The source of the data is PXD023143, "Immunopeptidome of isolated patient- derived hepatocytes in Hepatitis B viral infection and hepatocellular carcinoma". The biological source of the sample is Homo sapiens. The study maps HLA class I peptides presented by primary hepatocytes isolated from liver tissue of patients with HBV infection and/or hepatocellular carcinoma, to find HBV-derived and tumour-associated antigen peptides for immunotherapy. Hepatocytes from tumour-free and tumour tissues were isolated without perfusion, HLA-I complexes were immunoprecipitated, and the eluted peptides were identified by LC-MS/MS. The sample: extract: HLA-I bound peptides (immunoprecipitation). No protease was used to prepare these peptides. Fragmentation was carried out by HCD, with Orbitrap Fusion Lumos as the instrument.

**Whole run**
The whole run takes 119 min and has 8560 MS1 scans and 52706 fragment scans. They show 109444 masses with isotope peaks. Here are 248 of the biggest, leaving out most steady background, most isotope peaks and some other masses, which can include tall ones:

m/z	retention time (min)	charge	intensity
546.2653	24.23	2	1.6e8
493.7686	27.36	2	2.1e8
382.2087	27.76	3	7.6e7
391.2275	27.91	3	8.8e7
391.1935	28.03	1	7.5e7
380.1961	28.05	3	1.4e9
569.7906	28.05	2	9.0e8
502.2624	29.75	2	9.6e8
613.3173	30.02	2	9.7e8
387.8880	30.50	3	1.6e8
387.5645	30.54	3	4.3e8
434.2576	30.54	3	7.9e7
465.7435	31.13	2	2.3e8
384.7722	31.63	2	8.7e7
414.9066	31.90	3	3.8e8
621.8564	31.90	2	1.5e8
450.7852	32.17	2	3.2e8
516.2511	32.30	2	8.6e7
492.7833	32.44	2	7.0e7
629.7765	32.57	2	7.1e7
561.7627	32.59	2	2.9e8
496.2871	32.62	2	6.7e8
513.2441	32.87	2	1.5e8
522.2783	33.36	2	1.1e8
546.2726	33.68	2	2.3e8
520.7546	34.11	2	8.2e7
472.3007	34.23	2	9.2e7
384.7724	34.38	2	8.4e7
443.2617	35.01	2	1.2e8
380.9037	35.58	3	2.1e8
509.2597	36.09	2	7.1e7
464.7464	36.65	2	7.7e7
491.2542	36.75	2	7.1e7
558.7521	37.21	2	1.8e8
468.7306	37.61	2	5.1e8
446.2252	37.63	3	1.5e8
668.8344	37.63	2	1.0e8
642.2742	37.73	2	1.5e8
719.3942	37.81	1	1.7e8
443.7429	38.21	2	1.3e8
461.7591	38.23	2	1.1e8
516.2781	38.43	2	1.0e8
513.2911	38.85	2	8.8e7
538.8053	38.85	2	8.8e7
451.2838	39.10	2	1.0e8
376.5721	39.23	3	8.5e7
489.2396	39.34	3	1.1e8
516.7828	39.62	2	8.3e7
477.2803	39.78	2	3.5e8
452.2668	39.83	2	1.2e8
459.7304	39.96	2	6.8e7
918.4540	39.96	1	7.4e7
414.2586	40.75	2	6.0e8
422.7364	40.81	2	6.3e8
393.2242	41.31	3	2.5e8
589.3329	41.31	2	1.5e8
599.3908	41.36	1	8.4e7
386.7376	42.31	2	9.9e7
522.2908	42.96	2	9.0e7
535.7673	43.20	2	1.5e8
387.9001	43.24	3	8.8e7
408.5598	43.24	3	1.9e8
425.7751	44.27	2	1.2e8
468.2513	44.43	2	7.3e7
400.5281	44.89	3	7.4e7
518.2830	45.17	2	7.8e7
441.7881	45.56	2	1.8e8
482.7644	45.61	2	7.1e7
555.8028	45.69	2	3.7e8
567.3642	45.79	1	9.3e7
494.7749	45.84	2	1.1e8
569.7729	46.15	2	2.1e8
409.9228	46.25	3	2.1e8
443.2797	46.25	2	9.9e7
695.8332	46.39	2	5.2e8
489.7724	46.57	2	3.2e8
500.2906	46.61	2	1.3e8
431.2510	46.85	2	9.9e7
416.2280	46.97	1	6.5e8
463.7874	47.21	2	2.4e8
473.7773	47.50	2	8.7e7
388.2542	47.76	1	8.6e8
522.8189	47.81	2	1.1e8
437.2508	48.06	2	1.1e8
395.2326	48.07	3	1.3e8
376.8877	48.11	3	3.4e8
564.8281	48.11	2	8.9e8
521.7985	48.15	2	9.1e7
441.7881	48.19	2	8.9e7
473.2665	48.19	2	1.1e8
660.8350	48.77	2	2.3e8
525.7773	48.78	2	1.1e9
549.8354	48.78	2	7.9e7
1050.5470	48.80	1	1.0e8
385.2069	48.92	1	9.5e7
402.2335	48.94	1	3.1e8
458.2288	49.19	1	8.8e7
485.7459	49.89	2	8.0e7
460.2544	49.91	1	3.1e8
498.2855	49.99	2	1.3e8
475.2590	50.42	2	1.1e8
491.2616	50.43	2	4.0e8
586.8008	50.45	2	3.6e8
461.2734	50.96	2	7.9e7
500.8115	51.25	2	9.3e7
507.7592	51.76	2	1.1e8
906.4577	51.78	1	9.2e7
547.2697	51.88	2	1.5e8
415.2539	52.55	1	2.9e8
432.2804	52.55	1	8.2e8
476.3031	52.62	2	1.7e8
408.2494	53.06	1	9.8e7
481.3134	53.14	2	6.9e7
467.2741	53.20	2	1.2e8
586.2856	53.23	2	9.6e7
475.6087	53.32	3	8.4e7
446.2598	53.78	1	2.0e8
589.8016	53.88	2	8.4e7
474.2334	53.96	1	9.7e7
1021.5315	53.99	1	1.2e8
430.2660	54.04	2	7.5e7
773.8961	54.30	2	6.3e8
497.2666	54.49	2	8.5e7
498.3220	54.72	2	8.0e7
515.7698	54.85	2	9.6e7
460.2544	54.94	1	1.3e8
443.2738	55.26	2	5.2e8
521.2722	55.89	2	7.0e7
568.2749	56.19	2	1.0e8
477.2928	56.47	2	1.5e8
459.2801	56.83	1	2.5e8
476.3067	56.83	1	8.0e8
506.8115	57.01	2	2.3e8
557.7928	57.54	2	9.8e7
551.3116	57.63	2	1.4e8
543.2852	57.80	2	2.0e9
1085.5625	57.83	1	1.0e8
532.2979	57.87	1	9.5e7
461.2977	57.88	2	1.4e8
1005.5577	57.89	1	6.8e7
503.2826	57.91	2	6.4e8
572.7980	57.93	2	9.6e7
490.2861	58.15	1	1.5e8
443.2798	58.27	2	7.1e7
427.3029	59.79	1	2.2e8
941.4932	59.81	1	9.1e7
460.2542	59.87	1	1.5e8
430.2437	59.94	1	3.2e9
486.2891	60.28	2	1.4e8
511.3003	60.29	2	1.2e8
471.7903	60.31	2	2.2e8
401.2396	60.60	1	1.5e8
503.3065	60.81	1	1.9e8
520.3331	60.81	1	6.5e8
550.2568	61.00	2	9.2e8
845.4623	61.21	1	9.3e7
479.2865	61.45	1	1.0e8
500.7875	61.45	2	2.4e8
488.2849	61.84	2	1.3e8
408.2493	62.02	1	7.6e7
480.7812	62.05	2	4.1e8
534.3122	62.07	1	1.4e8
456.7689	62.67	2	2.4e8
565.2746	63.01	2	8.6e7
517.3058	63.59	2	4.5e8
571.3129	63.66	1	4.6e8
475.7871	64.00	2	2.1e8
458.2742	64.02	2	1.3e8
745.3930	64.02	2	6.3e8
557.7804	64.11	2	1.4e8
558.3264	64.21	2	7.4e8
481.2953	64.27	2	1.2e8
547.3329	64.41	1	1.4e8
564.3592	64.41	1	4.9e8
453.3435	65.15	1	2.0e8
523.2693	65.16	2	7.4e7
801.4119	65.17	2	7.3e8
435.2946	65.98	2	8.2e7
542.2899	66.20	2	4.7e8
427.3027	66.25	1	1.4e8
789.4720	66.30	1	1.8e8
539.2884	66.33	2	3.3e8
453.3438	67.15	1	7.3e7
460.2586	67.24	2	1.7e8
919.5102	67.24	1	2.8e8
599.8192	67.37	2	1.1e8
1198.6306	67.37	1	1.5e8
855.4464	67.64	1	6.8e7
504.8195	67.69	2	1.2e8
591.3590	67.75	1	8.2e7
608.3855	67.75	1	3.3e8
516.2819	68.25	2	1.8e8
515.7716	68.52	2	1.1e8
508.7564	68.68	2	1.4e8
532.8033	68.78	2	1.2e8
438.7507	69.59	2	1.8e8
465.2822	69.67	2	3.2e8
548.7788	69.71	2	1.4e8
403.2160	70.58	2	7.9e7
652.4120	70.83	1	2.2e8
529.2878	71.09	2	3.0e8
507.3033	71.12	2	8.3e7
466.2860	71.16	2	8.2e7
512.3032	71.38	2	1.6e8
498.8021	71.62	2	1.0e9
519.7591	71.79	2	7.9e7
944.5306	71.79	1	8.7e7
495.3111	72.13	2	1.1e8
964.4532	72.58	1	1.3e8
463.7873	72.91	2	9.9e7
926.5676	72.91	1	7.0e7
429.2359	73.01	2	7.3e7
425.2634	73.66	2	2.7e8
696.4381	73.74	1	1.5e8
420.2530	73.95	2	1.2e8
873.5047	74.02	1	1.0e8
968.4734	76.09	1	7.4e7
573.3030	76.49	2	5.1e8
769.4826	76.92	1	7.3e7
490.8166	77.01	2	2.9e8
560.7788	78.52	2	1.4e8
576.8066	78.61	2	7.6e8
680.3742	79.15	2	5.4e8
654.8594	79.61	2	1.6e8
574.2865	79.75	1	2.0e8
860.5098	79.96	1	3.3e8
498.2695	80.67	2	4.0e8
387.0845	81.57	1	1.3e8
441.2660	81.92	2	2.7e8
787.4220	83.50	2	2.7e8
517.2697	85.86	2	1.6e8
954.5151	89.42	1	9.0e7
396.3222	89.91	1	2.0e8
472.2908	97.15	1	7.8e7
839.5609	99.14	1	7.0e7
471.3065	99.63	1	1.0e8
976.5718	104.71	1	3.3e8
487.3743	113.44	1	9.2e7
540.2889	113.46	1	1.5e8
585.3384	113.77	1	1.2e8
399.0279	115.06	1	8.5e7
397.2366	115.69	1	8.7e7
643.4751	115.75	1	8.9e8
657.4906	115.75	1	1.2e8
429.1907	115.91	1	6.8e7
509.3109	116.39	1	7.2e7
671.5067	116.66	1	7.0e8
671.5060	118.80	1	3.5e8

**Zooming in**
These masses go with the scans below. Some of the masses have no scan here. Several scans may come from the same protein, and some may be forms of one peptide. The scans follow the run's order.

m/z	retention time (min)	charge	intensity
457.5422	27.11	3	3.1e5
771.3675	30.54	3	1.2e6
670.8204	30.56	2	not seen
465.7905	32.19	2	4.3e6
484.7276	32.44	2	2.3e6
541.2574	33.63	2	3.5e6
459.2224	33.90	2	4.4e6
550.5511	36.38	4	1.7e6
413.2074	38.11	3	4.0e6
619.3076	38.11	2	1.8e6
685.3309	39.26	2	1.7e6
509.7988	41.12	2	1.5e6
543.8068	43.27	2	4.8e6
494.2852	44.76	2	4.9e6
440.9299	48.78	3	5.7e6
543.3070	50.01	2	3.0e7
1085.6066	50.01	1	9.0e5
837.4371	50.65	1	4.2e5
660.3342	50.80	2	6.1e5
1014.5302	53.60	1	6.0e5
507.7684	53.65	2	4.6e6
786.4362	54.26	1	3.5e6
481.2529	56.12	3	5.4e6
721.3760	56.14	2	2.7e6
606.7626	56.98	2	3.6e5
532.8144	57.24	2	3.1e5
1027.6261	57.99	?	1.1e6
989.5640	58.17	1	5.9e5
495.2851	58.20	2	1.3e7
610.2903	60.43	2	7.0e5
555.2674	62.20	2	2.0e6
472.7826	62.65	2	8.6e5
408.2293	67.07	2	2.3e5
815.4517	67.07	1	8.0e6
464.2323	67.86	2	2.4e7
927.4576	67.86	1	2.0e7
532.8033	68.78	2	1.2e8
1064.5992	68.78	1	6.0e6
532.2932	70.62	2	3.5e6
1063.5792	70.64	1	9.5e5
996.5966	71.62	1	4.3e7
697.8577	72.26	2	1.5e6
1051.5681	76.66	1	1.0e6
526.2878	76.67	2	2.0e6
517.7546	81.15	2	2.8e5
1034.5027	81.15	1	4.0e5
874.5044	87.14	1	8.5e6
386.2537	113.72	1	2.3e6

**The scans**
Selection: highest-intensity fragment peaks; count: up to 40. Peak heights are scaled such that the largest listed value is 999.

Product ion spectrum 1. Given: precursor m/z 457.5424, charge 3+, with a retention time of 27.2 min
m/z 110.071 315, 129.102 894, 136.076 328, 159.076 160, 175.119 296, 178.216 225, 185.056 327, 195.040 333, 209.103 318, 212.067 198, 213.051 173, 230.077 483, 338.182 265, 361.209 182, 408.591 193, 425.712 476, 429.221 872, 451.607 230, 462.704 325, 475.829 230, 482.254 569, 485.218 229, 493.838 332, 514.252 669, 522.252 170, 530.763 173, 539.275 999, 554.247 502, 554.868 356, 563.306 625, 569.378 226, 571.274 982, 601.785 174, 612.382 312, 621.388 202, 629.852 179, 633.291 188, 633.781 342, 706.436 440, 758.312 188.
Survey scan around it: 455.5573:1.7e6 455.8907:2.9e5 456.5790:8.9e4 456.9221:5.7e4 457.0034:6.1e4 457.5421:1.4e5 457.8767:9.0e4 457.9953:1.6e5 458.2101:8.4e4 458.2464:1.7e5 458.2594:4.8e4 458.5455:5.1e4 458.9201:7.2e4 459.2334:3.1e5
Proposed sequence: DNNIRSGEM(+15.99)YR
Estimated confidence: 0.99
From: Leucine-zipper-like transcriptional regulator 1 (LZTR1, Q8N653)
Interpreted peaks: y9-CH4SO^2 539.275 | y9^2 571.274 | y8^2 514.252 | y8-CH4SO^2 482.254 | b2 230.077 | Y immonium 136.076 | y1 175.119 | y2 338.182 | y3 485.218 | b2-H2O 212.067 | y6 758.312 | b2-NH3 213.051

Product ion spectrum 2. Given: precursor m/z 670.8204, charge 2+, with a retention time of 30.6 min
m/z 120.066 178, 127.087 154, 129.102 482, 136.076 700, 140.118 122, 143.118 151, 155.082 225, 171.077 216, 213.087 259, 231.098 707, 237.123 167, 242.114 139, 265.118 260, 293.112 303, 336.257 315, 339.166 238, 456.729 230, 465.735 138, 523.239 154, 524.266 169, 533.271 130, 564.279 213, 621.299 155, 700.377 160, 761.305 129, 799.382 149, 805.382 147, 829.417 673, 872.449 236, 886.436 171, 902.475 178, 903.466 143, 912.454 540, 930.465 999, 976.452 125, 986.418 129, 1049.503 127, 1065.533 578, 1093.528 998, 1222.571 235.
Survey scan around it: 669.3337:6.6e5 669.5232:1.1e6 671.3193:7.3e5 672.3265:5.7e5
Proposed sequence: unknown

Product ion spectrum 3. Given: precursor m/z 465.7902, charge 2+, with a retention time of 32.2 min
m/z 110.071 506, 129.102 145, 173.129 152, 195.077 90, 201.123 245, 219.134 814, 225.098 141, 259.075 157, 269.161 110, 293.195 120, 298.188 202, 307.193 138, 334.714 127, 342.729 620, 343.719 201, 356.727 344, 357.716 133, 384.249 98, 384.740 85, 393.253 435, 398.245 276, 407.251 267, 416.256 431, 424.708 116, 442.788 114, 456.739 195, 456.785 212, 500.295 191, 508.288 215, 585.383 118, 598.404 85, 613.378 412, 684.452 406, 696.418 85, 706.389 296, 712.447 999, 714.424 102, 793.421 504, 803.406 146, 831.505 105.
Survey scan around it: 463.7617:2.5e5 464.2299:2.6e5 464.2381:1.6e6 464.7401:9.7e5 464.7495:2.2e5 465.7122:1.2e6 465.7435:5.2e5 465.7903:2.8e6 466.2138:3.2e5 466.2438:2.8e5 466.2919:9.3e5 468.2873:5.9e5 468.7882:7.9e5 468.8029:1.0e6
Proposed sequence: SQRKLVTV
Estimated confidence: 0.98
From: Cytohesin-interacting protein (CYTIP, O60759)
Interpreted peaks: b6 712.447 | y2 219.134 | b5 613.378 | a6 684.452 | b6^2 356.727 | b7-H2O^2 398.245 | b7^2 407.251 | y2-H2O 201.123 | precursor-H2O^2 456.785 | b5-H2O^2 298.188 | b4 500.295 | b5^2 307.193 | a5 585.383

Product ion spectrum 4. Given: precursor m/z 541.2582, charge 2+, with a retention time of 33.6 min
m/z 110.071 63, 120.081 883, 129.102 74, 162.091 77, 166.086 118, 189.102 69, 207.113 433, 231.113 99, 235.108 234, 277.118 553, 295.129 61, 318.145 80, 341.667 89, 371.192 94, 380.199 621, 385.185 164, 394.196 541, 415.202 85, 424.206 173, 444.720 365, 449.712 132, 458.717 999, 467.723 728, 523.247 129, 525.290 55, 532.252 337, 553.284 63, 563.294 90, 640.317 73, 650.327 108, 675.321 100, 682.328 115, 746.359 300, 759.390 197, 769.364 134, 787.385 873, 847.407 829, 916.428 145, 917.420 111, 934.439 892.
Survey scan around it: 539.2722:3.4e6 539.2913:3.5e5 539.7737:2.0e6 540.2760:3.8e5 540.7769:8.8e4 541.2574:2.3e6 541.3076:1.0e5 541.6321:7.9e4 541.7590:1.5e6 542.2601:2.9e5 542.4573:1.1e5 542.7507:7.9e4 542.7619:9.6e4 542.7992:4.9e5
Proposed sequence: FSTARSHEF
Estimated confidence: 0.99
From: Repressor of RNA polymerase III transcription MAF1 homolog (MAF1, Q9H063)
Interpreted peaks: b8^2 458.717 | y8 934.439 | F immonium 120.081 | b7 787.385 | y7 847.407 | y8^2 467.723 | y2-H2O 277.118 | b7^2 394.196 | a2 207.113 | precursor-H2O^2 532.252 | y6 746.359 | b2 235.108 | a7 759.390 | y7^2 424.206 | b8 916.428 | b8-H2O^2 449.712 | y1 166.086 | y8-NH3 917.420 | b6 650.327 | y5 675.321 | b5 563.294 | y7-H2O^2 415.202 | b3-H2O 318.145 | H immonium 110.071 | y2 295.129

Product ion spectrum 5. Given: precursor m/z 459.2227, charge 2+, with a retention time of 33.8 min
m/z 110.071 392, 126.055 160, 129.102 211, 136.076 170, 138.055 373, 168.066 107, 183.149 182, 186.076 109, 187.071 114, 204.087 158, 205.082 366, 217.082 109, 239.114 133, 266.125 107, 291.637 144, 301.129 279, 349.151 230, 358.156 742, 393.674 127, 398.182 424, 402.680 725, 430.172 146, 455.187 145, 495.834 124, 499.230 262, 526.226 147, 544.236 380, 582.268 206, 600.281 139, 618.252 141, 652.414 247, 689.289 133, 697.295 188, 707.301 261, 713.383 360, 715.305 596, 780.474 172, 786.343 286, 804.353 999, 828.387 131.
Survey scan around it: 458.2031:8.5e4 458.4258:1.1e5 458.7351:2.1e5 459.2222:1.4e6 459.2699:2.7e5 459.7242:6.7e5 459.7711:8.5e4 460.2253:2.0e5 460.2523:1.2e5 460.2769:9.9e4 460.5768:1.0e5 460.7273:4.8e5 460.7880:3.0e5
Proposed sequence: LPYHTTDA
Estimated confidence: 0.99
From: RNA-binding protein 24 (RBM24, Q9BX46) (or a close relative)
Interpreted peaks: y7 804.353 | y7^2 402.680 | internal PYHTTD 715.305 | internal PYH 398.182 | H immonium 110.071 | y5 544.236 | y2 205.082 | y7-H2O 786.343 | internal YH 301.129 | internal PYHT 499.230 | y6 707.301 | a2 183.149 | Y immonium 136.076 | y5-H2O 526.226 | internal HTTD 455.187 | internal PYHTT 600.281 | internal HT 239.114 | y6-H2O 689.289 | b7 828.387 | y7-H2O^2 393.674 | y2-H2O 187.071 | internal TD 217.082

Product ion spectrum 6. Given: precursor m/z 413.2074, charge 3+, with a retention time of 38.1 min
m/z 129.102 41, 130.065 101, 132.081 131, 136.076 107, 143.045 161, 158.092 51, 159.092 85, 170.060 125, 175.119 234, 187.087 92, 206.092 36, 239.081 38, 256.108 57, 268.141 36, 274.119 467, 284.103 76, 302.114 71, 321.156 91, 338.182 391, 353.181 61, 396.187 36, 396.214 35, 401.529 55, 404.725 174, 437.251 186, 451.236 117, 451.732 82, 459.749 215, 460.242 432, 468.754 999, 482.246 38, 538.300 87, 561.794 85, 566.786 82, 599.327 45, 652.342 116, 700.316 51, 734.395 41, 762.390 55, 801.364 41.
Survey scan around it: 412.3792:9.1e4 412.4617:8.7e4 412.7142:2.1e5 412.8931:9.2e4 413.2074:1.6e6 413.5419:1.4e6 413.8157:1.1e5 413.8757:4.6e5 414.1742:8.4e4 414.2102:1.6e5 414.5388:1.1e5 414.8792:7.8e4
Proposed sequence: DWQRNTVYR
Estimated confidence: 0.99
From: NEDD4-like E3 ubiquitin-protein ligase WWP1 (WWP1, Q9H0M0)
Interpreted peaks: y7^2 468.754 | a2 274.119 | y7-NH3^2 460.242 | y2 338.182 | y1 175.119 | y7-H2O^2 459.749 | y3 437.251 | y6^2 404.725 | y5 652.342 | Y immonium 136.076 | y2-NH3 321.156 | y4 538.300 | y8^2 561.794 | W immonium 159.092 | b2-H2O 284.103 | b2 302.114 | b5 700.316 | y1-NH3 158.092 | b6 801.364 | y6-NH3^2 396.214

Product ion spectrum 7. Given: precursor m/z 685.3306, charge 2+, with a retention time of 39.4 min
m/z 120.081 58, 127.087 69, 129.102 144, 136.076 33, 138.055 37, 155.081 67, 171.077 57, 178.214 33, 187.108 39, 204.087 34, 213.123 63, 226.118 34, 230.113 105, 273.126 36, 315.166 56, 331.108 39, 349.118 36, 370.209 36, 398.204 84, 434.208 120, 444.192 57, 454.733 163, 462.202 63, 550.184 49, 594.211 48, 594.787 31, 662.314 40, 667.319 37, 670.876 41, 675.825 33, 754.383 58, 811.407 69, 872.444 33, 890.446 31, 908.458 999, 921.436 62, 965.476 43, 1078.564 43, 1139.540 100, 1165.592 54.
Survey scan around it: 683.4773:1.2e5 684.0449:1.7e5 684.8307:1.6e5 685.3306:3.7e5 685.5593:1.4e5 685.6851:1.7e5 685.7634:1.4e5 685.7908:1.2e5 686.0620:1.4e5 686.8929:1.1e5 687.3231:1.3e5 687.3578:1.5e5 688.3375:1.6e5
Proposed sequence: none found

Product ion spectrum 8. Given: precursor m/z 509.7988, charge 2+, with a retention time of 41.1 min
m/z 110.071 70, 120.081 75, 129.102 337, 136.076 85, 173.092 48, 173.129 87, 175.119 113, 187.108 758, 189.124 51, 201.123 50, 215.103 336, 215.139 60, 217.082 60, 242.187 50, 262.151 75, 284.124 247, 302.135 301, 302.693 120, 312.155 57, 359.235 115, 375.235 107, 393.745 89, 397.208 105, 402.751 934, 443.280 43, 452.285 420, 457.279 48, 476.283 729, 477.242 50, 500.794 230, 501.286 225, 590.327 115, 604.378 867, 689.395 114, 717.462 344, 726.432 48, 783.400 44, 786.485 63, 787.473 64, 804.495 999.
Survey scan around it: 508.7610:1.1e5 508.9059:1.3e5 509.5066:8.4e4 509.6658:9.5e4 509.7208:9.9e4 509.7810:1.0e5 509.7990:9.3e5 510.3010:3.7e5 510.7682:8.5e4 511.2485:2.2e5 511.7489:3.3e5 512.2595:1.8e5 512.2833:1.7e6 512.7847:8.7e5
Proposed sequence: DVSLKTISR
Estimated confidence: 0.99
From: Low-density lipoprotein receptor-related protein 5 (LRP5, O75197)
Interpreted peaks: y7 804.495 | y7^2 402.751 | y5 604.378 | a2 187.108 | y4 476.283 | y8^2 452.285 | y6 717.462 | b2 215.103 | b3 302.135 | b3-H2O 284.124 | precursor-H2O^2 500.794 | precursor-NH3^2 501.286 | y5^2 302.693 | y6^2 359.235 | y1 175.119 | y3 375.235 | b4-H2O 397.208 | y7-H2O^2 393.745 | internal SL-CO 173.129 | y2 262.151 | y7-NH3 787.473 | y7-H2O 786.485 | internal TI 215.139 | internal SL 201.123 | internal LK 242.187 | y8-H2O^2 443.280

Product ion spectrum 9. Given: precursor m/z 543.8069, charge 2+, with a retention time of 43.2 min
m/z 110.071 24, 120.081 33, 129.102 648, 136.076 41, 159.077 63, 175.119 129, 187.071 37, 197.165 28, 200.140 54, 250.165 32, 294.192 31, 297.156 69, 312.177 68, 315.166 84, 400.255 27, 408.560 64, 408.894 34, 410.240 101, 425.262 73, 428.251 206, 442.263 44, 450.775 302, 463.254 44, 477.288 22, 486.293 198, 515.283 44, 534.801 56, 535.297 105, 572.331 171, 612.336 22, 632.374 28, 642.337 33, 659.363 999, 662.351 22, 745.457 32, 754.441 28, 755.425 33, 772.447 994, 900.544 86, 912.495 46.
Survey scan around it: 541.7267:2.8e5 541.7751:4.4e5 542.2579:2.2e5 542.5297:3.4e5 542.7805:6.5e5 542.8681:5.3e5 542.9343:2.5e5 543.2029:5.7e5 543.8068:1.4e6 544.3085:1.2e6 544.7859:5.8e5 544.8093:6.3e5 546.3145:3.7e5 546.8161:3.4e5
Proposed sequence: DAKLSFIHR
Estimated confidence: 0.99
From: Low-density lipoprotein receptor-related protein 5 (LRP5, O75197)
Interpreted peaks: y5 659.363 | y6 772.447 | y7^2 450.775 | b4 428.251 | y8^2 486.293 | y4 572.331 | y1 175.119 | precursor-NH3^2 535.297 | b4-H2O 410.240 | y7 900.544 | b3 315.166 | y3 425.262 | b3-H2O 297.156 | y2 312.177 | a2 159.077 | precursor-H2O^2 534.801 | internal AK 200.140 | b8 912.495 | b5 515.283 | y7-NH3^2 442.263 | b2 187.071 | y6-NH3 755.425 | y5-NH3 642.337 | F immonium 120.081 | y6-H2O 754.441 | a4 400.255 | H immonium 110.071 | b6 662.351 | y8-H2O^2 477.288

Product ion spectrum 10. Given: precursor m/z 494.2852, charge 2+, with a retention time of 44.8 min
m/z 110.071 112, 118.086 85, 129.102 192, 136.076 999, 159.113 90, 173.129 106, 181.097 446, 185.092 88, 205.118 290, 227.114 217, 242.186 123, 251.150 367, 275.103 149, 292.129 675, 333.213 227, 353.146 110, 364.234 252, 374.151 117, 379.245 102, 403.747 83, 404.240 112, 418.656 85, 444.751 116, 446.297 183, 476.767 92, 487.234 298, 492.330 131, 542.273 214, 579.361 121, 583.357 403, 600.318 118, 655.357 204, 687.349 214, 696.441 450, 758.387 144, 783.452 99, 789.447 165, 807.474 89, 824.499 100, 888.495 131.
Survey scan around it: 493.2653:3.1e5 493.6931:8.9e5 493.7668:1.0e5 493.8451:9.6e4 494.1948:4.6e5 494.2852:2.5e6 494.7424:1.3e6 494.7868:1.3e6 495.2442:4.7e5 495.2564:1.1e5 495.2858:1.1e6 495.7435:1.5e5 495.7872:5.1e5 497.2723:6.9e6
Proposed sequence: YQIHLKSV
Estimated confidence: 0.99
From: Transcription factor E2F4 (E2F4, Q16254)
Interpreted peaks: Y immonium 136.076 | b2 292.129 | y6 696.441 | y5 583.357 | internal IH 251.150 | y2 205.118 | internal IHL 364.234 | y3 333.213 | b4 542.273 | b5 655.357 | y4 446.297 | b2-NH3 275.103 | internal IHLK 492.330 | internal LK 242.186 | y7-NH3^2 404.240 | H immonium 110.071 | internal HLK 379.245 | y7 824.499 | b6 783.452 | y7-NH3 807.474 | y1 118.086 | y7-H2O^2 403.747

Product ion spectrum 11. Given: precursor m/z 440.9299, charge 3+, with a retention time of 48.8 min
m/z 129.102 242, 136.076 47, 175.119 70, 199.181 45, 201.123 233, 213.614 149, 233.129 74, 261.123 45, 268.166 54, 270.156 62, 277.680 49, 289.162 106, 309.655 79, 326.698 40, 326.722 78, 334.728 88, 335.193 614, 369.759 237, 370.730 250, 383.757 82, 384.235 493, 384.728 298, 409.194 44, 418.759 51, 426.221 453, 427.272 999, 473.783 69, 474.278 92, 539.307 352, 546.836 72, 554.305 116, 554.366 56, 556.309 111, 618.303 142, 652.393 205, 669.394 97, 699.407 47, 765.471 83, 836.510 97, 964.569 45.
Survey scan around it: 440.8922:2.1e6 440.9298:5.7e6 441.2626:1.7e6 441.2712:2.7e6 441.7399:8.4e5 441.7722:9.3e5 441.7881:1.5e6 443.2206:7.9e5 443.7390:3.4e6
Proposed sequence: DLKQALLIHNR
Estimated confidence: 0.99
From: NEDD4-like E3 ubiquitin-protein ligase WWP1 (WWP1, Q9H0M0)
Interpreted peaks: y3 426.221 | y4 539.307 | a2 201.123 | y5 652.393 | y3^2 213.614 | b5 556.309 | y2 289.162 | b6 669.394 | y7 836.510 | y8-NH3^2 474.278 | y6 765.471 | y9^2 546.836 | y1 175.119 | y4^2 270.156 | y7^2 418.759 | y8 964.569 | y3-NH3 409.194 | y5^2 326.698

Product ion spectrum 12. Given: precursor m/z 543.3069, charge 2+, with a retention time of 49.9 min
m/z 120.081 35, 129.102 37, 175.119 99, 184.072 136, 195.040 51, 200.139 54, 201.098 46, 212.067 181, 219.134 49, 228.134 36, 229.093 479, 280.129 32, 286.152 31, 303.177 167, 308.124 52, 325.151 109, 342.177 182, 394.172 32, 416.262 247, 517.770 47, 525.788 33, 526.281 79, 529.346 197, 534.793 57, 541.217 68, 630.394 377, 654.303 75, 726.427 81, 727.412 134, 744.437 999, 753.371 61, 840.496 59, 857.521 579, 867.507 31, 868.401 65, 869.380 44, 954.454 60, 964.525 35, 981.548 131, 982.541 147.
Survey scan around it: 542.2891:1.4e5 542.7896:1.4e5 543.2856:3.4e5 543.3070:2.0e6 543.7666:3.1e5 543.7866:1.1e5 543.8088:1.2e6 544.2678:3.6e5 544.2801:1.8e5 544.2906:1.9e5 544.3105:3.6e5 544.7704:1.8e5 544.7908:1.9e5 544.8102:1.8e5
Proposed sequence: NNLNTLIQR
Estimated confidence: 0.99
From: HLA class II histocompatibility antigen, DP alpha 1 chain (HLA-DPA1, P20036)
Interpreted peaks: y6 744.437 | y7 857.521 | b2 229.093 | y5 630.394 | y3 416.262 | y4 529.346 | b3 342.177 | b2-NH3 212.067 | y2 303.177 | y6-NH3 727.412 | b3-NH3 325.151 | y1 175.119 | y6-H2O 726.427 | y7-NH3 840.496 | precursor-NH3^2 534.793 | internal NL-CO 200.139 | a2 201.098 | internal NL 228.134 | y2-NH3 286.152

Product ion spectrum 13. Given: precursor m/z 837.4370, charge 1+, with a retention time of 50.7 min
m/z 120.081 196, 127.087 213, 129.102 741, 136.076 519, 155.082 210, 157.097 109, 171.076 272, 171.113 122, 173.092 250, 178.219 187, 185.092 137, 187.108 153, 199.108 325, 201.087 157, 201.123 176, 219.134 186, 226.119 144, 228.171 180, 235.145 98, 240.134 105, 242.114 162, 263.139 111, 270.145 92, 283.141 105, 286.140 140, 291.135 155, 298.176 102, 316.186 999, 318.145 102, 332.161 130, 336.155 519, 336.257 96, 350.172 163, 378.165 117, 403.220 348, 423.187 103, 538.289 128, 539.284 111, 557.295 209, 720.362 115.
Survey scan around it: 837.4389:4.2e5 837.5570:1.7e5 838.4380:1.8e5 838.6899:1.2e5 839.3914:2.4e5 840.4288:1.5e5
Proposed sequence: TAYVSPTV
Estimated confidence: 0.99
From: SLAIN motif-containing protein 1 (SLAIN1, Q8ND83)
Interpreted peaks: y3 316.186 | Y immonium 136.076 | b3 336.155 | y4 403.220 | b2 173.092 | y2 219.134 | y2-H2O 201.123 | internal YVS 350.172 | internal SPT 286.140 | internal YVS-H2O 332.161 | b7 720.362 | y3-H2O 298.176

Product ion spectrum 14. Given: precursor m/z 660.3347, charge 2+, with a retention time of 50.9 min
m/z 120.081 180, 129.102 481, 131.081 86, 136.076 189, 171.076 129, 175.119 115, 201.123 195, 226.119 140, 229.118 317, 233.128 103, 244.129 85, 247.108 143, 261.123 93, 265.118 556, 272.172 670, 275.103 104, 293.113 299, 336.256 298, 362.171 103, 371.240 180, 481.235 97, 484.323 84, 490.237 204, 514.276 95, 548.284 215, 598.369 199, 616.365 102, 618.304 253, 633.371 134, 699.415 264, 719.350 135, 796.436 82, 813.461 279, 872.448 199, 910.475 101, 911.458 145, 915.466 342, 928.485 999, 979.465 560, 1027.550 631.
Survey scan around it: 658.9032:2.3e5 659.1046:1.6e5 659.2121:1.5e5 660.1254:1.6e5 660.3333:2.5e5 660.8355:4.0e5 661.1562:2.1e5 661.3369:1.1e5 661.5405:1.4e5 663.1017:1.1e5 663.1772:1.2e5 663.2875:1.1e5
Proposed sequence: EYVDNTNLVPR
Estimated confidence: 0.99
From: Beta-hexosaminidase subunit alpha (HEXA, P06865)
Interpreted peaks: y8 928.485 | y2 272.172 | y9 1027.550 | a2 265.118 | b2 293.113 | y7 813.461 | y6 699.415 | y5 598.369 | Y immonium 136.076 | y3 371.240 | y8-NH3 911.458 | y1 175.119 | b2-H2O 275.103 | y8-H2O 910.475 | y9^2 514.276 | y4 484.323 | y7-NH3 796.436

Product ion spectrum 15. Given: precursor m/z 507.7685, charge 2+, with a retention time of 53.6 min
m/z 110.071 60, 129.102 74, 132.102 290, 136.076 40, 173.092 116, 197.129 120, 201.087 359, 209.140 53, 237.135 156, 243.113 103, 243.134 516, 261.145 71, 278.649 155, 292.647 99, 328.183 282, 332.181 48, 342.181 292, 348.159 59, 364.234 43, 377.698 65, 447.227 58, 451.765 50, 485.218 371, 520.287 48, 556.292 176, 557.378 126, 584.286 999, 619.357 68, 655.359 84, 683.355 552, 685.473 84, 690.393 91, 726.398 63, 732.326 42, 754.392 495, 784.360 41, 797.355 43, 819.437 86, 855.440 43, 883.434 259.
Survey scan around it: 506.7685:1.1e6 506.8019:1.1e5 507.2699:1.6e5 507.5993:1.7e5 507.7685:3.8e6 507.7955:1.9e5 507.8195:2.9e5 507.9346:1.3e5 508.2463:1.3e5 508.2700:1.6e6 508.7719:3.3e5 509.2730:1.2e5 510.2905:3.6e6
Proposed sequence: HVTM(+15.99)VVAEL
Estimated confidence: 0.99
From: E3 ubiquitin-protein transferase MAEA (MAEA, Q7L5Y9)
Interpreted peaks: b5 584.286 | b6 683.355 | y2-H2O 243.134 | b7 754.392 | b4 485.218 | internal AE 201.087 | b6^2 342.181 | y1 132.102 | b8 883.434 | a5 556.292 | b2 237.135 | internal AE-CO 173.092 | b4^2 243.113 | b5^2 292.647 | b7-CH4SO 690.393 | b8-CH4SO 819.437 | a6 655.359 | y2 261.145 | b6-CH4SO 619.357 | b7^2 377.698 | a7 726.398 | H immonium 110.071 | internal VTM(+15.99) 348.159 | internal VTM(+15.99)V 447.227 | a2 209.140 | b5-CH4SO 520.287 | y3 332.181 | a8 855.440

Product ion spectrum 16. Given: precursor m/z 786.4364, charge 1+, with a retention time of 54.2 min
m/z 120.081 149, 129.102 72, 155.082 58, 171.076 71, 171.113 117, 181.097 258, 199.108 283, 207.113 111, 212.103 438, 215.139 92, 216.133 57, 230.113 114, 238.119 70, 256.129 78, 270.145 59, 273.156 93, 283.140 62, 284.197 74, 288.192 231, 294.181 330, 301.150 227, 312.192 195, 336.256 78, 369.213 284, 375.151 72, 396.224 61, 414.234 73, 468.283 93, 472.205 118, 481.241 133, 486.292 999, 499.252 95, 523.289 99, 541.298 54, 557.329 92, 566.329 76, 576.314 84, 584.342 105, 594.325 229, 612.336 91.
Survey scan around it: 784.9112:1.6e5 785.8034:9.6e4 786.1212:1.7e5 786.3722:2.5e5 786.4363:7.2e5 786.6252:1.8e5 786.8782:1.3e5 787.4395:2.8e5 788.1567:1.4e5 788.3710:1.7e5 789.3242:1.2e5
Proposed sequence: GTAAPTIGV
Estimated confidence: 0.99
From: Ergosterol biosynthetic protein 28 homolog (ERG28, Q9UKR5)
Interpreted peaks: y5 486.292 | internal PTI-H2O 294.181 | internal PTIG 369.213 | y3 288.192 | b7-H2O 594.325 | b4 301.150 | internal PTI 312.192 | b6-H2O 481.241 | b3 230.113 | a7 584.342 | b6 499.252 | a4 273.156 | y5-H2O 468.283 | y6 557.329 | b7 612.336 | b4-H2O 283.140 | internal APT 270.145

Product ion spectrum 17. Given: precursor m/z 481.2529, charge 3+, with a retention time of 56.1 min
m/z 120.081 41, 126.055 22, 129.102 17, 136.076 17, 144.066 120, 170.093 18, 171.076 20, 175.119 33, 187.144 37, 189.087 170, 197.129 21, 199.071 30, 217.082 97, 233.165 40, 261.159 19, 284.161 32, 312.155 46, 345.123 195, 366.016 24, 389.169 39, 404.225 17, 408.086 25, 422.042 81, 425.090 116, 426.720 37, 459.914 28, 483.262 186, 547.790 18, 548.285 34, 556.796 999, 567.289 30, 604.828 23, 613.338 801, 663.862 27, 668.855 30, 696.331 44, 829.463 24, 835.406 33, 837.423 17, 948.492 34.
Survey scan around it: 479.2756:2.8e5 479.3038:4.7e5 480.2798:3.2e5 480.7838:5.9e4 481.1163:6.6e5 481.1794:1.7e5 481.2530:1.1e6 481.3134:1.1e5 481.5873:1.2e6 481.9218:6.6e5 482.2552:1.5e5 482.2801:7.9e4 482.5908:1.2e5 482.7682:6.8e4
Proposed sequence: DTIFLREYQTR
Estimated confidence: 0.99
From: Alpha-1-acid glycoprotein 2 (ORM2, P19652) (or a close relative)
Interpreted peaks: y8^2 556.796 | y9^2 613.338 | y7^2 483.262 | a2 189.087 | b2 217.082 | b3-H2O 312.155 | y5 696.331 | F immonium 120.081 | internal IF-CO 233.165 | y6^2 426.720 | y8-NH3^2 548.285 | y7-NH3 948.492 | y6-NH3 835.406 | y1 175.119 | b2-H2O 199.071 | y4 567.289 | y10^2 663.862 | y9-NH3^2 604.828 | internal IF 261.159 | y8-H2O^2 547.790 | y3 404.225 | Y immonium 136.076

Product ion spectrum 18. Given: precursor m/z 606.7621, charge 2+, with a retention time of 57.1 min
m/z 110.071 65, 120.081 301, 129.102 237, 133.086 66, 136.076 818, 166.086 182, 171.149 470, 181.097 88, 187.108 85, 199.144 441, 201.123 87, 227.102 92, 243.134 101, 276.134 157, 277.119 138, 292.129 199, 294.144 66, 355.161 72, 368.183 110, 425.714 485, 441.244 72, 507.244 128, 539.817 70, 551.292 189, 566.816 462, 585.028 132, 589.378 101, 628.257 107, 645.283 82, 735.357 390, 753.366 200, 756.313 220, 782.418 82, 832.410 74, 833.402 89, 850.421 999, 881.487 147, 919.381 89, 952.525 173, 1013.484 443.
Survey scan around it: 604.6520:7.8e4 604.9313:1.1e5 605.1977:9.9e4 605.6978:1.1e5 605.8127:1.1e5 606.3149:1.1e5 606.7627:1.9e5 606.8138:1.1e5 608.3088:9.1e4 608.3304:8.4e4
Proposed sequence: AGPESDAQYQF
Estimated confidence: 0.99
From: ATP synthase F(0) complex subunit k, mitochondrial (ATP5MK, Q96IX5)
Interpreted peaks: Y immonium 136.076 | F immonium 120.081 | b8 756.313 | y1 166.086 | y2-H2O 276.134 | y2-NH3 277.119 | b7 628.257 | b9 919.381 | b4 355.161 | y2 294.144

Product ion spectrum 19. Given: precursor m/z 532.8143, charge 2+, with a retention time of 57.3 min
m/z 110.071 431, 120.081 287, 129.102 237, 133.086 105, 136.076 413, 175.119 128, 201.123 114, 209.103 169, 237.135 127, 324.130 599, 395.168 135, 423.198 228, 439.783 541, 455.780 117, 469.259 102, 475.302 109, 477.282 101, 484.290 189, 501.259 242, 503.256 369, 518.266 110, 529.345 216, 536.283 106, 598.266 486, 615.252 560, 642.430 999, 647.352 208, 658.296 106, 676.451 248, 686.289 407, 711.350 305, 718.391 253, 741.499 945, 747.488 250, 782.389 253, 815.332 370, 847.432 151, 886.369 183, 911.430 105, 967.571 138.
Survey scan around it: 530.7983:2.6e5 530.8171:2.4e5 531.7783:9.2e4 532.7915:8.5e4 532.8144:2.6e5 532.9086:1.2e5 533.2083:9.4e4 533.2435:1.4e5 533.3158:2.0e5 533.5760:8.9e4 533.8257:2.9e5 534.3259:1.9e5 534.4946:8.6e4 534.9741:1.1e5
Proposed sequence: DAHVLLQLR
Estimated confidence: 0.99
From: Proline-, glutamic acid- and leucine-rich protein 1 (PELP1, Q8IZL8)
Interpreted peaks: y5 642.430 | y6 741.499 | b3 324.130 | y7^2 439.783 | H immonium 110.071 | b4 423.198 | y4 529.345 | y1 175.119 | y8^2 475.302 | b5 536.283

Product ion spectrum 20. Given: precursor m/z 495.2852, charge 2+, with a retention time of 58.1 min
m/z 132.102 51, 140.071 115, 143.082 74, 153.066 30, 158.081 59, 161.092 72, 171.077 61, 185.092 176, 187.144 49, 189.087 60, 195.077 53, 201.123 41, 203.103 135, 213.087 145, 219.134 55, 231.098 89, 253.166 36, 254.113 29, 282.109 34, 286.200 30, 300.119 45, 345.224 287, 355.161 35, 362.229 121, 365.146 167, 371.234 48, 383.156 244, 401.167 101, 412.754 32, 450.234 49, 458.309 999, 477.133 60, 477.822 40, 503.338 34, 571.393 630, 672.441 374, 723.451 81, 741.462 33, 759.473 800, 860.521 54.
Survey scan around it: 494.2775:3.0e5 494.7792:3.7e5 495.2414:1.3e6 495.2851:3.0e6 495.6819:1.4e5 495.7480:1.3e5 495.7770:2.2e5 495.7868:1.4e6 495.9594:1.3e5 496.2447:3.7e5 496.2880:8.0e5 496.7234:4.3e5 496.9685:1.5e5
Proposed sequence: ETSTIIRGL
Estimated confidence: 0.99
From: Tyrosine-protein kinase receptor Tie-1 (TIE1, P35590)
Interpreted peaks: y4 458.309 | y7 759.473 | y5 571.393 | y6 672.441 | y3 345.224 | b2-H2O 213.087 | a2 203.103 | b4-H2O 401.167 | b2 231.098 | internal TS-CO 161.092 | internal TS-H2O 171.077 | internal TS 189.087 | y8 860.521 | y1 132.102 | y7-H2O^2 371.234 | b3-H2O 300.119 | y7-H2O 741.462 | y5^2 286.200

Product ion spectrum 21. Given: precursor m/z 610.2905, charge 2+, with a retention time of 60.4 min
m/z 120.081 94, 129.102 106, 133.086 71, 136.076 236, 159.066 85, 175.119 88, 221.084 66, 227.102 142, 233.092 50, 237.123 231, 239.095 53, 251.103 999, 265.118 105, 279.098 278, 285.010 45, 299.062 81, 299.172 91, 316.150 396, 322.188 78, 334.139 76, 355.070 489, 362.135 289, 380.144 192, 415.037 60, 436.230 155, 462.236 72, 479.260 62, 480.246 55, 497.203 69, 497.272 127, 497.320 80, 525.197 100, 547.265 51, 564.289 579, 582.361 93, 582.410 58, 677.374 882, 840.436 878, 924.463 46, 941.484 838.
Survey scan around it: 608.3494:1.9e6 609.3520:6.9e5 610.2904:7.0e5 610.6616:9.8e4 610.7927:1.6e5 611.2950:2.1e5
Proposed sequence: DYTYIQNFR
Estimated confidence: 0.99
From: Type II inositol 1,4,5-trisphosphate 5-phosphatase (INPP5B, P32019)
Interpreted peaks: a2 251.103 | y5 677.374 | y6 840.436 | y7 941.484 | y4 564.289 | b3-H2O 362.135 | b2 279.098 | Y immonium 136.076 | internal YT-CO 237.123 | b3 380.144 | y3 436.230 | internal YT 265.118 | b4-H2O 525.197 | F immonium 120.081 | y1 175.119 | y2 322.188 | y7-H2O^2 462.236 | y4-NH3 547.265 | y7-NH3 924.463

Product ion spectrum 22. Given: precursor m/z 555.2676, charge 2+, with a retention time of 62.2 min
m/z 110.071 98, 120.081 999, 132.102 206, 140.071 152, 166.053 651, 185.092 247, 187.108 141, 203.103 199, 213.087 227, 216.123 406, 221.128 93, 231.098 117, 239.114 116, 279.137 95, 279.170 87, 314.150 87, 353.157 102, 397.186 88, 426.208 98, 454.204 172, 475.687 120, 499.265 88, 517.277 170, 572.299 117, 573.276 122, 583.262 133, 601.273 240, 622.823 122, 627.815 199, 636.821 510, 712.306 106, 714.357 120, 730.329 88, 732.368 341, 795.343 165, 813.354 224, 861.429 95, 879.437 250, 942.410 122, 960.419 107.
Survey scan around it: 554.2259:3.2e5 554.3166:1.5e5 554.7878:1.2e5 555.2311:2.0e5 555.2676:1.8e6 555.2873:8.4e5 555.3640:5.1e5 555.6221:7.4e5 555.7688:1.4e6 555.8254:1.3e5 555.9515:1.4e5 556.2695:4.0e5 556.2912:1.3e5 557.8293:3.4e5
Proposed sequence: ETFSQHTFL
Estimated confidence: 0.99
From: Hippocampus abundant transcript-like protein 1 (MFSD14B, Q5SR56) (or a close relative)
Interpreted peaks: F immonium 120.081 | y6 732.368 | y7 879.437 | b2-H2O 213.087 | b7-H2O 813.354 | y1 132.102 | a2 203.103 | internal SQHT 454.204 | y4 517.277 | y6-H2O 714.357 | b2 231.098 | internal HT 239.114 | b8-H2O 960.419 | b6-H2O 712.306 | internal SQH 353.157 | H immonium 110.071 | y7-H2O 861.429 | y4-H2O 499.265 | y2 279.170

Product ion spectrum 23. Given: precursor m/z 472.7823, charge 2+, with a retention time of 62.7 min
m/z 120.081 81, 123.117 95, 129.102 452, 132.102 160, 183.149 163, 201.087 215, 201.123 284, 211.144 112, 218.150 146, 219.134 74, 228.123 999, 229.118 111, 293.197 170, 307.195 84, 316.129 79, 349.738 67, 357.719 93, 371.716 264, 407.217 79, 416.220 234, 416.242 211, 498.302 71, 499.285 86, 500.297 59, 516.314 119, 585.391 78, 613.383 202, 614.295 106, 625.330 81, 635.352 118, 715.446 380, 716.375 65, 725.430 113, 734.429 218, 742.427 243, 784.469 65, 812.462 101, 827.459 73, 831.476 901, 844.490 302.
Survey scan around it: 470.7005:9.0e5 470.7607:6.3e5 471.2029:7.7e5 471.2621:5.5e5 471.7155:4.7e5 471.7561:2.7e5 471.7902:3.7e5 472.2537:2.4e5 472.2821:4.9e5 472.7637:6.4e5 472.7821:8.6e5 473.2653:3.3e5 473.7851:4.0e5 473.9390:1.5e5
Proposed sequence: IPVRFIEA
Estimated confidence: 0.98
From: B-cell linker protein (BLNK, Q8WV28)
Interpreted peaks: y7 831.476 | internal PVRFIE 742.427 | y6 734.429 | y2-H2O 201.087 | y7^2 416.242 | b5 613.383 | a2 183.149 | y5 635.352 | b2 211.144 | b5^2 307.195 | F immonium 120.081 | a5 585.391 | internal PVRF 500.297

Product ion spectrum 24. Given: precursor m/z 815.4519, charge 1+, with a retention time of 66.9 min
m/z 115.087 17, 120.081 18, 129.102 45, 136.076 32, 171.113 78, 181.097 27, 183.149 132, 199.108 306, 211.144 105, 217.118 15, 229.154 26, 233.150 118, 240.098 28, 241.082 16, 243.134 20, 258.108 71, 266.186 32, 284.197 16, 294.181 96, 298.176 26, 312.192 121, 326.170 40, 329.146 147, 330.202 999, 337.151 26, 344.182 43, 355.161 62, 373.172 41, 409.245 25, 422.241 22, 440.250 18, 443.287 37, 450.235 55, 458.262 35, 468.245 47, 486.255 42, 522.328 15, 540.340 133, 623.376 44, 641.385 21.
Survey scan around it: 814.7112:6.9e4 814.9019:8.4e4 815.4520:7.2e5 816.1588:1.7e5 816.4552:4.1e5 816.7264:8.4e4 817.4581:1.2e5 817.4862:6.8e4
Proposed sequence: SSTPLPTI
Estimated confidence: 0.98
From: Lamina-associated polypeptide 2, isoform alpha (TMPO, P42166)
Interpreted peaks: y3 330.202 | internal TP 199.108 | y5 540.340 | internal PL-CO 183.149 | y3-H2O 312.192 | y2 233.150 | internal PL 211.144 | internal TP-CO 171.113 | b4-H2O 355.161 | b5-H2O 468.245 | y6-H2O 623.376 | b5 486.255 | b4 373.172 | y4 443.287 | a5 458.262 | internal TP-H2O 181.097 | internal TPLP 409.245 | y6 641.385 | y5-H2O 522.328

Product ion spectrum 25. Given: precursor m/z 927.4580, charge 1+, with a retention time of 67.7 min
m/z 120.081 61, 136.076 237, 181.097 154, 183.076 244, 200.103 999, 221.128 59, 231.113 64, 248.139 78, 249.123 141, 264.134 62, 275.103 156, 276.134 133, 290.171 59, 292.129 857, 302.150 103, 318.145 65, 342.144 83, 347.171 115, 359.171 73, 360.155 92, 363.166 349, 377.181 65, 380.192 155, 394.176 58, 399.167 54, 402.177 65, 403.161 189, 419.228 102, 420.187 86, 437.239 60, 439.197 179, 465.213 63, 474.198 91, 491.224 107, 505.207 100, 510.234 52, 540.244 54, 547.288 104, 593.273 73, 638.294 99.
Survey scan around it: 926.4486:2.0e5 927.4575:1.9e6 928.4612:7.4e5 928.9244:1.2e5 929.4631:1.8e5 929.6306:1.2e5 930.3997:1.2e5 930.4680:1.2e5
Proposed sequence: AQYQFTGI
Estimated confidence: 0.99
From: ATP synthase F(0) complex subunit k, mitochondrial (ATP5MK, Q96IX5)
Interpreted peaks: b2 200.103 | b3 363.166 | Y immonium 136.076 | internal YQF 439.197 | b4 491.224 | y5-H2O 547.288 | y4-H2O 419.228 | b5 638.294 | b4-NH3 474.198 | internal QYQ 420.187 | internal QFT-H2O 359.171 | internal QFT 377.181 | F immonium 120.081 | y4 437.239 | y3 290.171 | internal YQFT 540.244

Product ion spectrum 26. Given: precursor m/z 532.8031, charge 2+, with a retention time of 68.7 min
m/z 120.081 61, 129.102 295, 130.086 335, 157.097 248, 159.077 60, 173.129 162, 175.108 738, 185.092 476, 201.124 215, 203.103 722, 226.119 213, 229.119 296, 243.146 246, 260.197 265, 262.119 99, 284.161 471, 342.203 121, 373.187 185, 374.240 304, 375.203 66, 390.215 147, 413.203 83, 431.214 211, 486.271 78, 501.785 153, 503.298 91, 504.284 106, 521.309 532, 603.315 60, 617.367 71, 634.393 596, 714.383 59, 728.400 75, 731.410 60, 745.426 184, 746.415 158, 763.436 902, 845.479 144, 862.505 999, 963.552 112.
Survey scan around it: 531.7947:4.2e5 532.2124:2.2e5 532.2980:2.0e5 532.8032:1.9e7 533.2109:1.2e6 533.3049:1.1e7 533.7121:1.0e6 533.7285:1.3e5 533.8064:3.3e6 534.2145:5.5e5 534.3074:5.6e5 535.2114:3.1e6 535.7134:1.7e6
Proposed sequence: TTVEIFNKL
Estimated confidence: 0.99
From: Vacuolar protein sorting-associated protein 35 (VPS35, Q96QK1)
Interpreted peaks: y7 862.505 | y6 763.436 | a2 175.108 | b2 203.103 | y5 634.393 | y4 521.309 | b2-H2O 185.092 | b3-H2O 284.161 | y3 374.240 | internal VE 229.119 | y2 260.197 | internal NK 243.146 | internal TV 201.124 | b4 431.214 | y6-H2O 745.426 | internal TV-CO 173.129 | y6-NH3 746.415 | internal FNK 390.215 | y7-NH3 845.479 | internal VEI 342.203 | y8 963.552 | y4-NH3 504.284 | internal FN 262.119 | y4-H2O 503.298 | b4-H2O 413.203 | y5-NH3 617.367 | internal IFN 375.203 | F immonium 120.081

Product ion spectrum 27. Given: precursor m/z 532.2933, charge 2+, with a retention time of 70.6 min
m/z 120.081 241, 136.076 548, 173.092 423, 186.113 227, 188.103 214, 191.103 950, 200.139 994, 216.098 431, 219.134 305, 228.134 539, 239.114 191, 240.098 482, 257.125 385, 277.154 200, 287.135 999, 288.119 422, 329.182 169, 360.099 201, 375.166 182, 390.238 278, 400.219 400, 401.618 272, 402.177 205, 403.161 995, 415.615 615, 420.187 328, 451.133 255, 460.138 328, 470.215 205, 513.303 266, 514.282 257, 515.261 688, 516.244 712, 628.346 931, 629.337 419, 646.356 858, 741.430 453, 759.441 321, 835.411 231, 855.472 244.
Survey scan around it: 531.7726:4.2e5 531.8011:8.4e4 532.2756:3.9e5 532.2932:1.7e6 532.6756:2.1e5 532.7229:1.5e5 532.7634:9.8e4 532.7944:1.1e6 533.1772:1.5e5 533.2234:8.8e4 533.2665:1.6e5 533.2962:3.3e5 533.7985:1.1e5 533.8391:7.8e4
Proposed sequence: QQYLILNTA
Estimated confidence: 0.99
From: Vacuolar protein sorting-associated protein 35 (VPS35, Q96QK1)
Interpreted peaks: y3-H2O 287.135 | b3-NH3 403.161 | internal LN-CO 200.139 | y2 191.103 | b5-H2O 628.346 | b5 646.356 | b4-NH3 516.244 | b4-H2O 515.261 | Y immonium 136.076 | internal LN 228.134 | b2-NH3 240.098 | b6-H2O 741.430 | internal NT 216.098 | y2-H2O 173.092 | y3-NH3 288.119 | y4-H2O 400.219 | b2 257.125 | b3 420.187 | b6 759.441 | internal YLI 390.238 | y5-H2O 513.303 | y5-NH3 514.282 | b7-H2O 855.472 | internal NT-CO 188.103 | b3-H2O 402.177 | internal YL 277.154 | b2-H2O 239.114 | internal LNT 329.182

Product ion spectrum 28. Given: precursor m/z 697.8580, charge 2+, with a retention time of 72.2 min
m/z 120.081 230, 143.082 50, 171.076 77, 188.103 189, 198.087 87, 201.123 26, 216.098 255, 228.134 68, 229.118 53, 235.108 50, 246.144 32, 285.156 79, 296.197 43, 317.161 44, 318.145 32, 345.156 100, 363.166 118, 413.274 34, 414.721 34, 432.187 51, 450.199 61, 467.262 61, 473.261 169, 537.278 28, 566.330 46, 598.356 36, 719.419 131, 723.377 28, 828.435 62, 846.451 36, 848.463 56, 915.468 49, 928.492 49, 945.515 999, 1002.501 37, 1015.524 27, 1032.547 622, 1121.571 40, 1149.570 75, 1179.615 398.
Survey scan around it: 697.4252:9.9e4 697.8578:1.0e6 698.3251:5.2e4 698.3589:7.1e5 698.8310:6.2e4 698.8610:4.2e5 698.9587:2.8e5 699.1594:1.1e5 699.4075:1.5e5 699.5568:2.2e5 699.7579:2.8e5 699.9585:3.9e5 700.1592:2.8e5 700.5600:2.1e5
Proposed sequence: NTFSPEGRLFQV
Estimated confidence: 0.99
From: Proteasome subunit alpha type-5 (PSMA5, P28066)
Interpreted peaks: y8 945.515 | y9 1032.547 | y10 1179.615 | b2 216.098 | F immonium 120.081 | a2 188.103 | y8^2 473.261 | y6 719.419 | b3 363.166 | b3-H2O 345.156 | b2-H2O 198.087 | b10 1149.570 | y2-H2O 228.134 | b4 450.199 | y7 848.463 | y2-NH3 229.118 | b4-H2O 432.187 | internal FS 235.108 | y8-NH3 928.492 | a10 1121.571 | b9 1002.501 | y2 246.144 | y9-NH3 1015.524

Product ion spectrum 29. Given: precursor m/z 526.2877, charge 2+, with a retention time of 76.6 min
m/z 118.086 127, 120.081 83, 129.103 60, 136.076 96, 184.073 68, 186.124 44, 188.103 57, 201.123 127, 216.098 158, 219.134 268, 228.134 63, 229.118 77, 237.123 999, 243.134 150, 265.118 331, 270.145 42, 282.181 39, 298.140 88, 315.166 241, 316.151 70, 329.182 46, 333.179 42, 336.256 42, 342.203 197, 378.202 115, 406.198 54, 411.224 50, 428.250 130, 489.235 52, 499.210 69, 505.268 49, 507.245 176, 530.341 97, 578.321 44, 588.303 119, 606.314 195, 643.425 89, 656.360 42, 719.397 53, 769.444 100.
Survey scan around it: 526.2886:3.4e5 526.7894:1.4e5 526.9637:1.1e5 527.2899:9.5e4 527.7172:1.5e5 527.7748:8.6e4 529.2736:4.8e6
Proposed sequence: TYLEVINTV
Estimated confidence: 0.99
From: Sphingolipid delta(4)-desaturase DES1 (DEGS1, O15121)
Interpreted peaks: a2 237.123 | b2 265.118 | y2 219.134 | y3-H2O 315.166 | internal LEV 342.203 | b5 606.314 | b4 507.245 | internal NT 216.098 | internal LE 243.134 | y4-H2O 428.250 | y1 118.086 | y2-H2O 201.123 | b5-H2O 588.303 | b3 378.202 | y7-H2O 769.444 | Y immonium 136.076 | internal EV 229.118 | y3-NH3 316.151 | internal IN 228.134 | internal NT-CO 188.103 | internal YLE 406.198 | b6 719.397 | b4-H2O 489.235 | internal YLEV 505.268 | internal INT 329.182 | a5 578.321 | y3 333.179 | y6-H2O 656.360

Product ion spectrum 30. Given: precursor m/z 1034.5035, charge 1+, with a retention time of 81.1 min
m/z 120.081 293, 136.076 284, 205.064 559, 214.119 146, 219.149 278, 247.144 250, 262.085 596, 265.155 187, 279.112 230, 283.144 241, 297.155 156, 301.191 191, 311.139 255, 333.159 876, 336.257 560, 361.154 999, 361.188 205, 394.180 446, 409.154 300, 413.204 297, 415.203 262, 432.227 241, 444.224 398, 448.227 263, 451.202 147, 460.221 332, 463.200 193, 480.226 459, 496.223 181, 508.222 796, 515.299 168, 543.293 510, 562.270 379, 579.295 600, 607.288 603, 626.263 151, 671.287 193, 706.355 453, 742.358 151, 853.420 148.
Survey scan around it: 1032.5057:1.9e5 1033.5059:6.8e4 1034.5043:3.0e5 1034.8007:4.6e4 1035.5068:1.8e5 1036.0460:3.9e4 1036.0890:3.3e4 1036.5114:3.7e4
Proposed sequence: FVM(+15.99)GGVYFV
Estimated confidence: 0.99
From: Low-density lipoprotein receptor-related protein 5 (LRP5, O75197)
Interpreted peaks: internal VM(+15.99)GG 361.154 | b5 508.222 | b6 607.288 | a6 579.295 | internal M(+15.99)GG 262.085 | b6-CH4SO 543.293 | a5 480.226 | b7-CH4SO 706.355 | b3 394.180 | b5-CH4SO 444.224 | F immonium 120.081 | Y immonium 136.076 | a2 219.149 | b2 247.144 | y2 265.155 | b8-CH4SO 853.420 | b4 451.202 | internal GGV 214.119

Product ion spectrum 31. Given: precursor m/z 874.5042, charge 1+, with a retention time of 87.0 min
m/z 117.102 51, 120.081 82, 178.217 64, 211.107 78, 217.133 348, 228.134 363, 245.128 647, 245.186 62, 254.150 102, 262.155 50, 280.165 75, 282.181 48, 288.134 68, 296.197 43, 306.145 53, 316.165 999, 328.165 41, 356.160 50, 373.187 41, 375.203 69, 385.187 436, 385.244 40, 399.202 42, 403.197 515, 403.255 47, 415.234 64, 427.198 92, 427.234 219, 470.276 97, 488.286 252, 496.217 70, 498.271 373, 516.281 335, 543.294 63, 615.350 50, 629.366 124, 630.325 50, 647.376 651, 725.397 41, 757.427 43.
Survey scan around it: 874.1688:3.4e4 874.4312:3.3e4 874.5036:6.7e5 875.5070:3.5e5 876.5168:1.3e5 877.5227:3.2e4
Proposed sequence: VQPFASLI
Estimated confidence: 0.99
From: NAD-dependent protein deacetylase sirtuin-2 (SIRT2, Q8IXJ6)
Interpreted peaks: internal PFA 316.165 | y6 647.376 | internal PFAS 403.197 | b2 228.134 | internal PFASL 516.281 | y6-H2O 629.366 | F immonium 120.081 | internal FAS-H2O 288.134 | b5 543.294 | y2 245.186 | internal FAS 306.145 | b6 630.325 | y4 403.255 | y7-H2O 757.427 | b7-H2O 725.397 | internal QPF 373.187 | y4-H2O 385.244

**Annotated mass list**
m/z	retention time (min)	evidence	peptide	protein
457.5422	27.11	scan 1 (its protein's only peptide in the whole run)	DNNIRSGEM(+15.99)YR	LZTR1 (rests on one peptide)
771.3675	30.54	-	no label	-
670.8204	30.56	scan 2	no label	-
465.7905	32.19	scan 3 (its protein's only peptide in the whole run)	SQRKLVTV	CYTIP (rests on one peptide)
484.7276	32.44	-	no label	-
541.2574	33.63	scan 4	FSTARSHEF	MAF1
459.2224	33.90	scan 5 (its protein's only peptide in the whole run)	LPYHTTDA	RBM24 (or a close relative) (rests on one peptide)
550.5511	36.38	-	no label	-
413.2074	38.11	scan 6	DWQRNTVYR	WWP1
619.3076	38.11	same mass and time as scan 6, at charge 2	DWQRNTVYR	WWP1
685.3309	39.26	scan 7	no label	-
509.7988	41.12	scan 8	DVSLKTISR	LRP5
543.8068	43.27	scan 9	DAKLSFIHR	LRP5
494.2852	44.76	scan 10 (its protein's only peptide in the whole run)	YQIHLKSV	E2F4 (rests on one peptide)
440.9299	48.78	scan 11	DLKQALLIHNR	WWP1
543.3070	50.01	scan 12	NNLNTLIQR	HLA-DPA1
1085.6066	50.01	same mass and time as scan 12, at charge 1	NNLNTLIQR	HLA-DPA1
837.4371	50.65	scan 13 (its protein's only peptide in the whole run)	TAYVSPTV	SLAIN1 (rests on one peptide)
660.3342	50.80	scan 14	EYVDNTNLVPR	HEXA
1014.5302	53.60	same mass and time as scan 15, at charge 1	HVTM(+15.99)VVAEL	MAEA
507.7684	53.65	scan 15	HVTM(+15.99)VVAEL	MAEA
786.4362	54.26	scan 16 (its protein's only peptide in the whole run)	GTAAPTIGV	ERG28 (rests on one peptide)
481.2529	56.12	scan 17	DTIFLREYQTR	ORM2 (or a close relative)
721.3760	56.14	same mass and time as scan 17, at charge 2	DTIFLREYQTR	ORM2 (or a close relative)
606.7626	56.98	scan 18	AGPESDAQYQF	ATP5MK
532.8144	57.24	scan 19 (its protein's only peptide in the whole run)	DAHVLLQLR	PELP1 (rests on one peptide)
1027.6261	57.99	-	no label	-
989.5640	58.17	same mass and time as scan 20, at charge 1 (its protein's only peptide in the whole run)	ETSTIIRGL	TIE1 (rests on one peptide)
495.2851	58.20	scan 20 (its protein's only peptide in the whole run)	ETSTIIRGL	TIE1 (rests on one peptide)
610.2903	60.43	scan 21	DYTYIQNFR	INPP5B
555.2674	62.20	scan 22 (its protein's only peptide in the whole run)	ETFSQHTFL	MFSD14B (or a close relative) (rests on one peptide)
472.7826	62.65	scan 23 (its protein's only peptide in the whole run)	IPVRFIEA	BLNK (rests on one peptide)
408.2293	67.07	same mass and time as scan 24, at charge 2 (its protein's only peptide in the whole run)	SSTPLPTI	TMPO (rests on one peptide)
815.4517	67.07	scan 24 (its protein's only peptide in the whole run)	SSTPLPTI	TMPO (rests on one peptide)
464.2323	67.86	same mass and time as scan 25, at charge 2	AQYQFTGI	ATP5MK
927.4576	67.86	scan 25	AQYQFTGI	ATP5MK
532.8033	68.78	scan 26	TTVEIFNKL	VPS35
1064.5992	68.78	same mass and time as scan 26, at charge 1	TTVEIFNKL	VPS35
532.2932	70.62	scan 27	QQYLILNTA	VPS35
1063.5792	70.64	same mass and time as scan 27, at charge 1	QQYLILNTA	VPS35
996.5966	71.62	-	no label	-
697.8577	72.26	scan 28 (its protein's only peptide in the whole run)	NTFSPEGRLFQV	PSMA5 (rests on one peptide)
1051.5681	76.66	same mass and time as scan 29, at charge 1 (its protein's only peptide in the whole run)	TYLEVINTV	DEGS1 (rests on one peptide)
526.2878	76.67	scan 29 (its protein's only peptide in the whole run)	TYLEVINTV	DEGS1 (rests on one peptide)
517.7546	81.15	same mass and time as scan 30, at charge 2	FVM(+15.99)GGVYFV	LRP5
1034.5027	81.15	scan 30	FVM(+15.99)GGVYFV	LRP5
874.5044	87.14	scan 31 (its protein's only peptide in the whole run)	VQPFASLI	SIRT2 (rests on one peptide)
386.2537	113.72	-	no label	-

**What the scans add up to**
- Scans 6 and 11: 2 peptides of NEDD4-like E3 ubiquitin-protein ligase WWP1 (WWP1, Q9H0M0). These scans cover residues 100-110 and 811-819 of its 922 residues.
- Scans 8, 9 and 30: 3 peptides of Low-density lipoprotein receptor-related protein 5 (LRP5, O75197). These scans cover residues 213-221, 693-701 and 1398-1406 of its 1615 residues.
- Scans 18 and 25: 2 peptides of ATP synthase F(0) complex subunit k, mitochondrial (ATP5MK, Q96IX5). These scans cover residues 2-15 of its 58 residues.
- Scans 26 and 27: 2 peptides of Vacuolar protein sorting-associated protein 35 (VPS35, Q96QK1). These scans cover residues 375-383 and 505-513 of its 796 residues.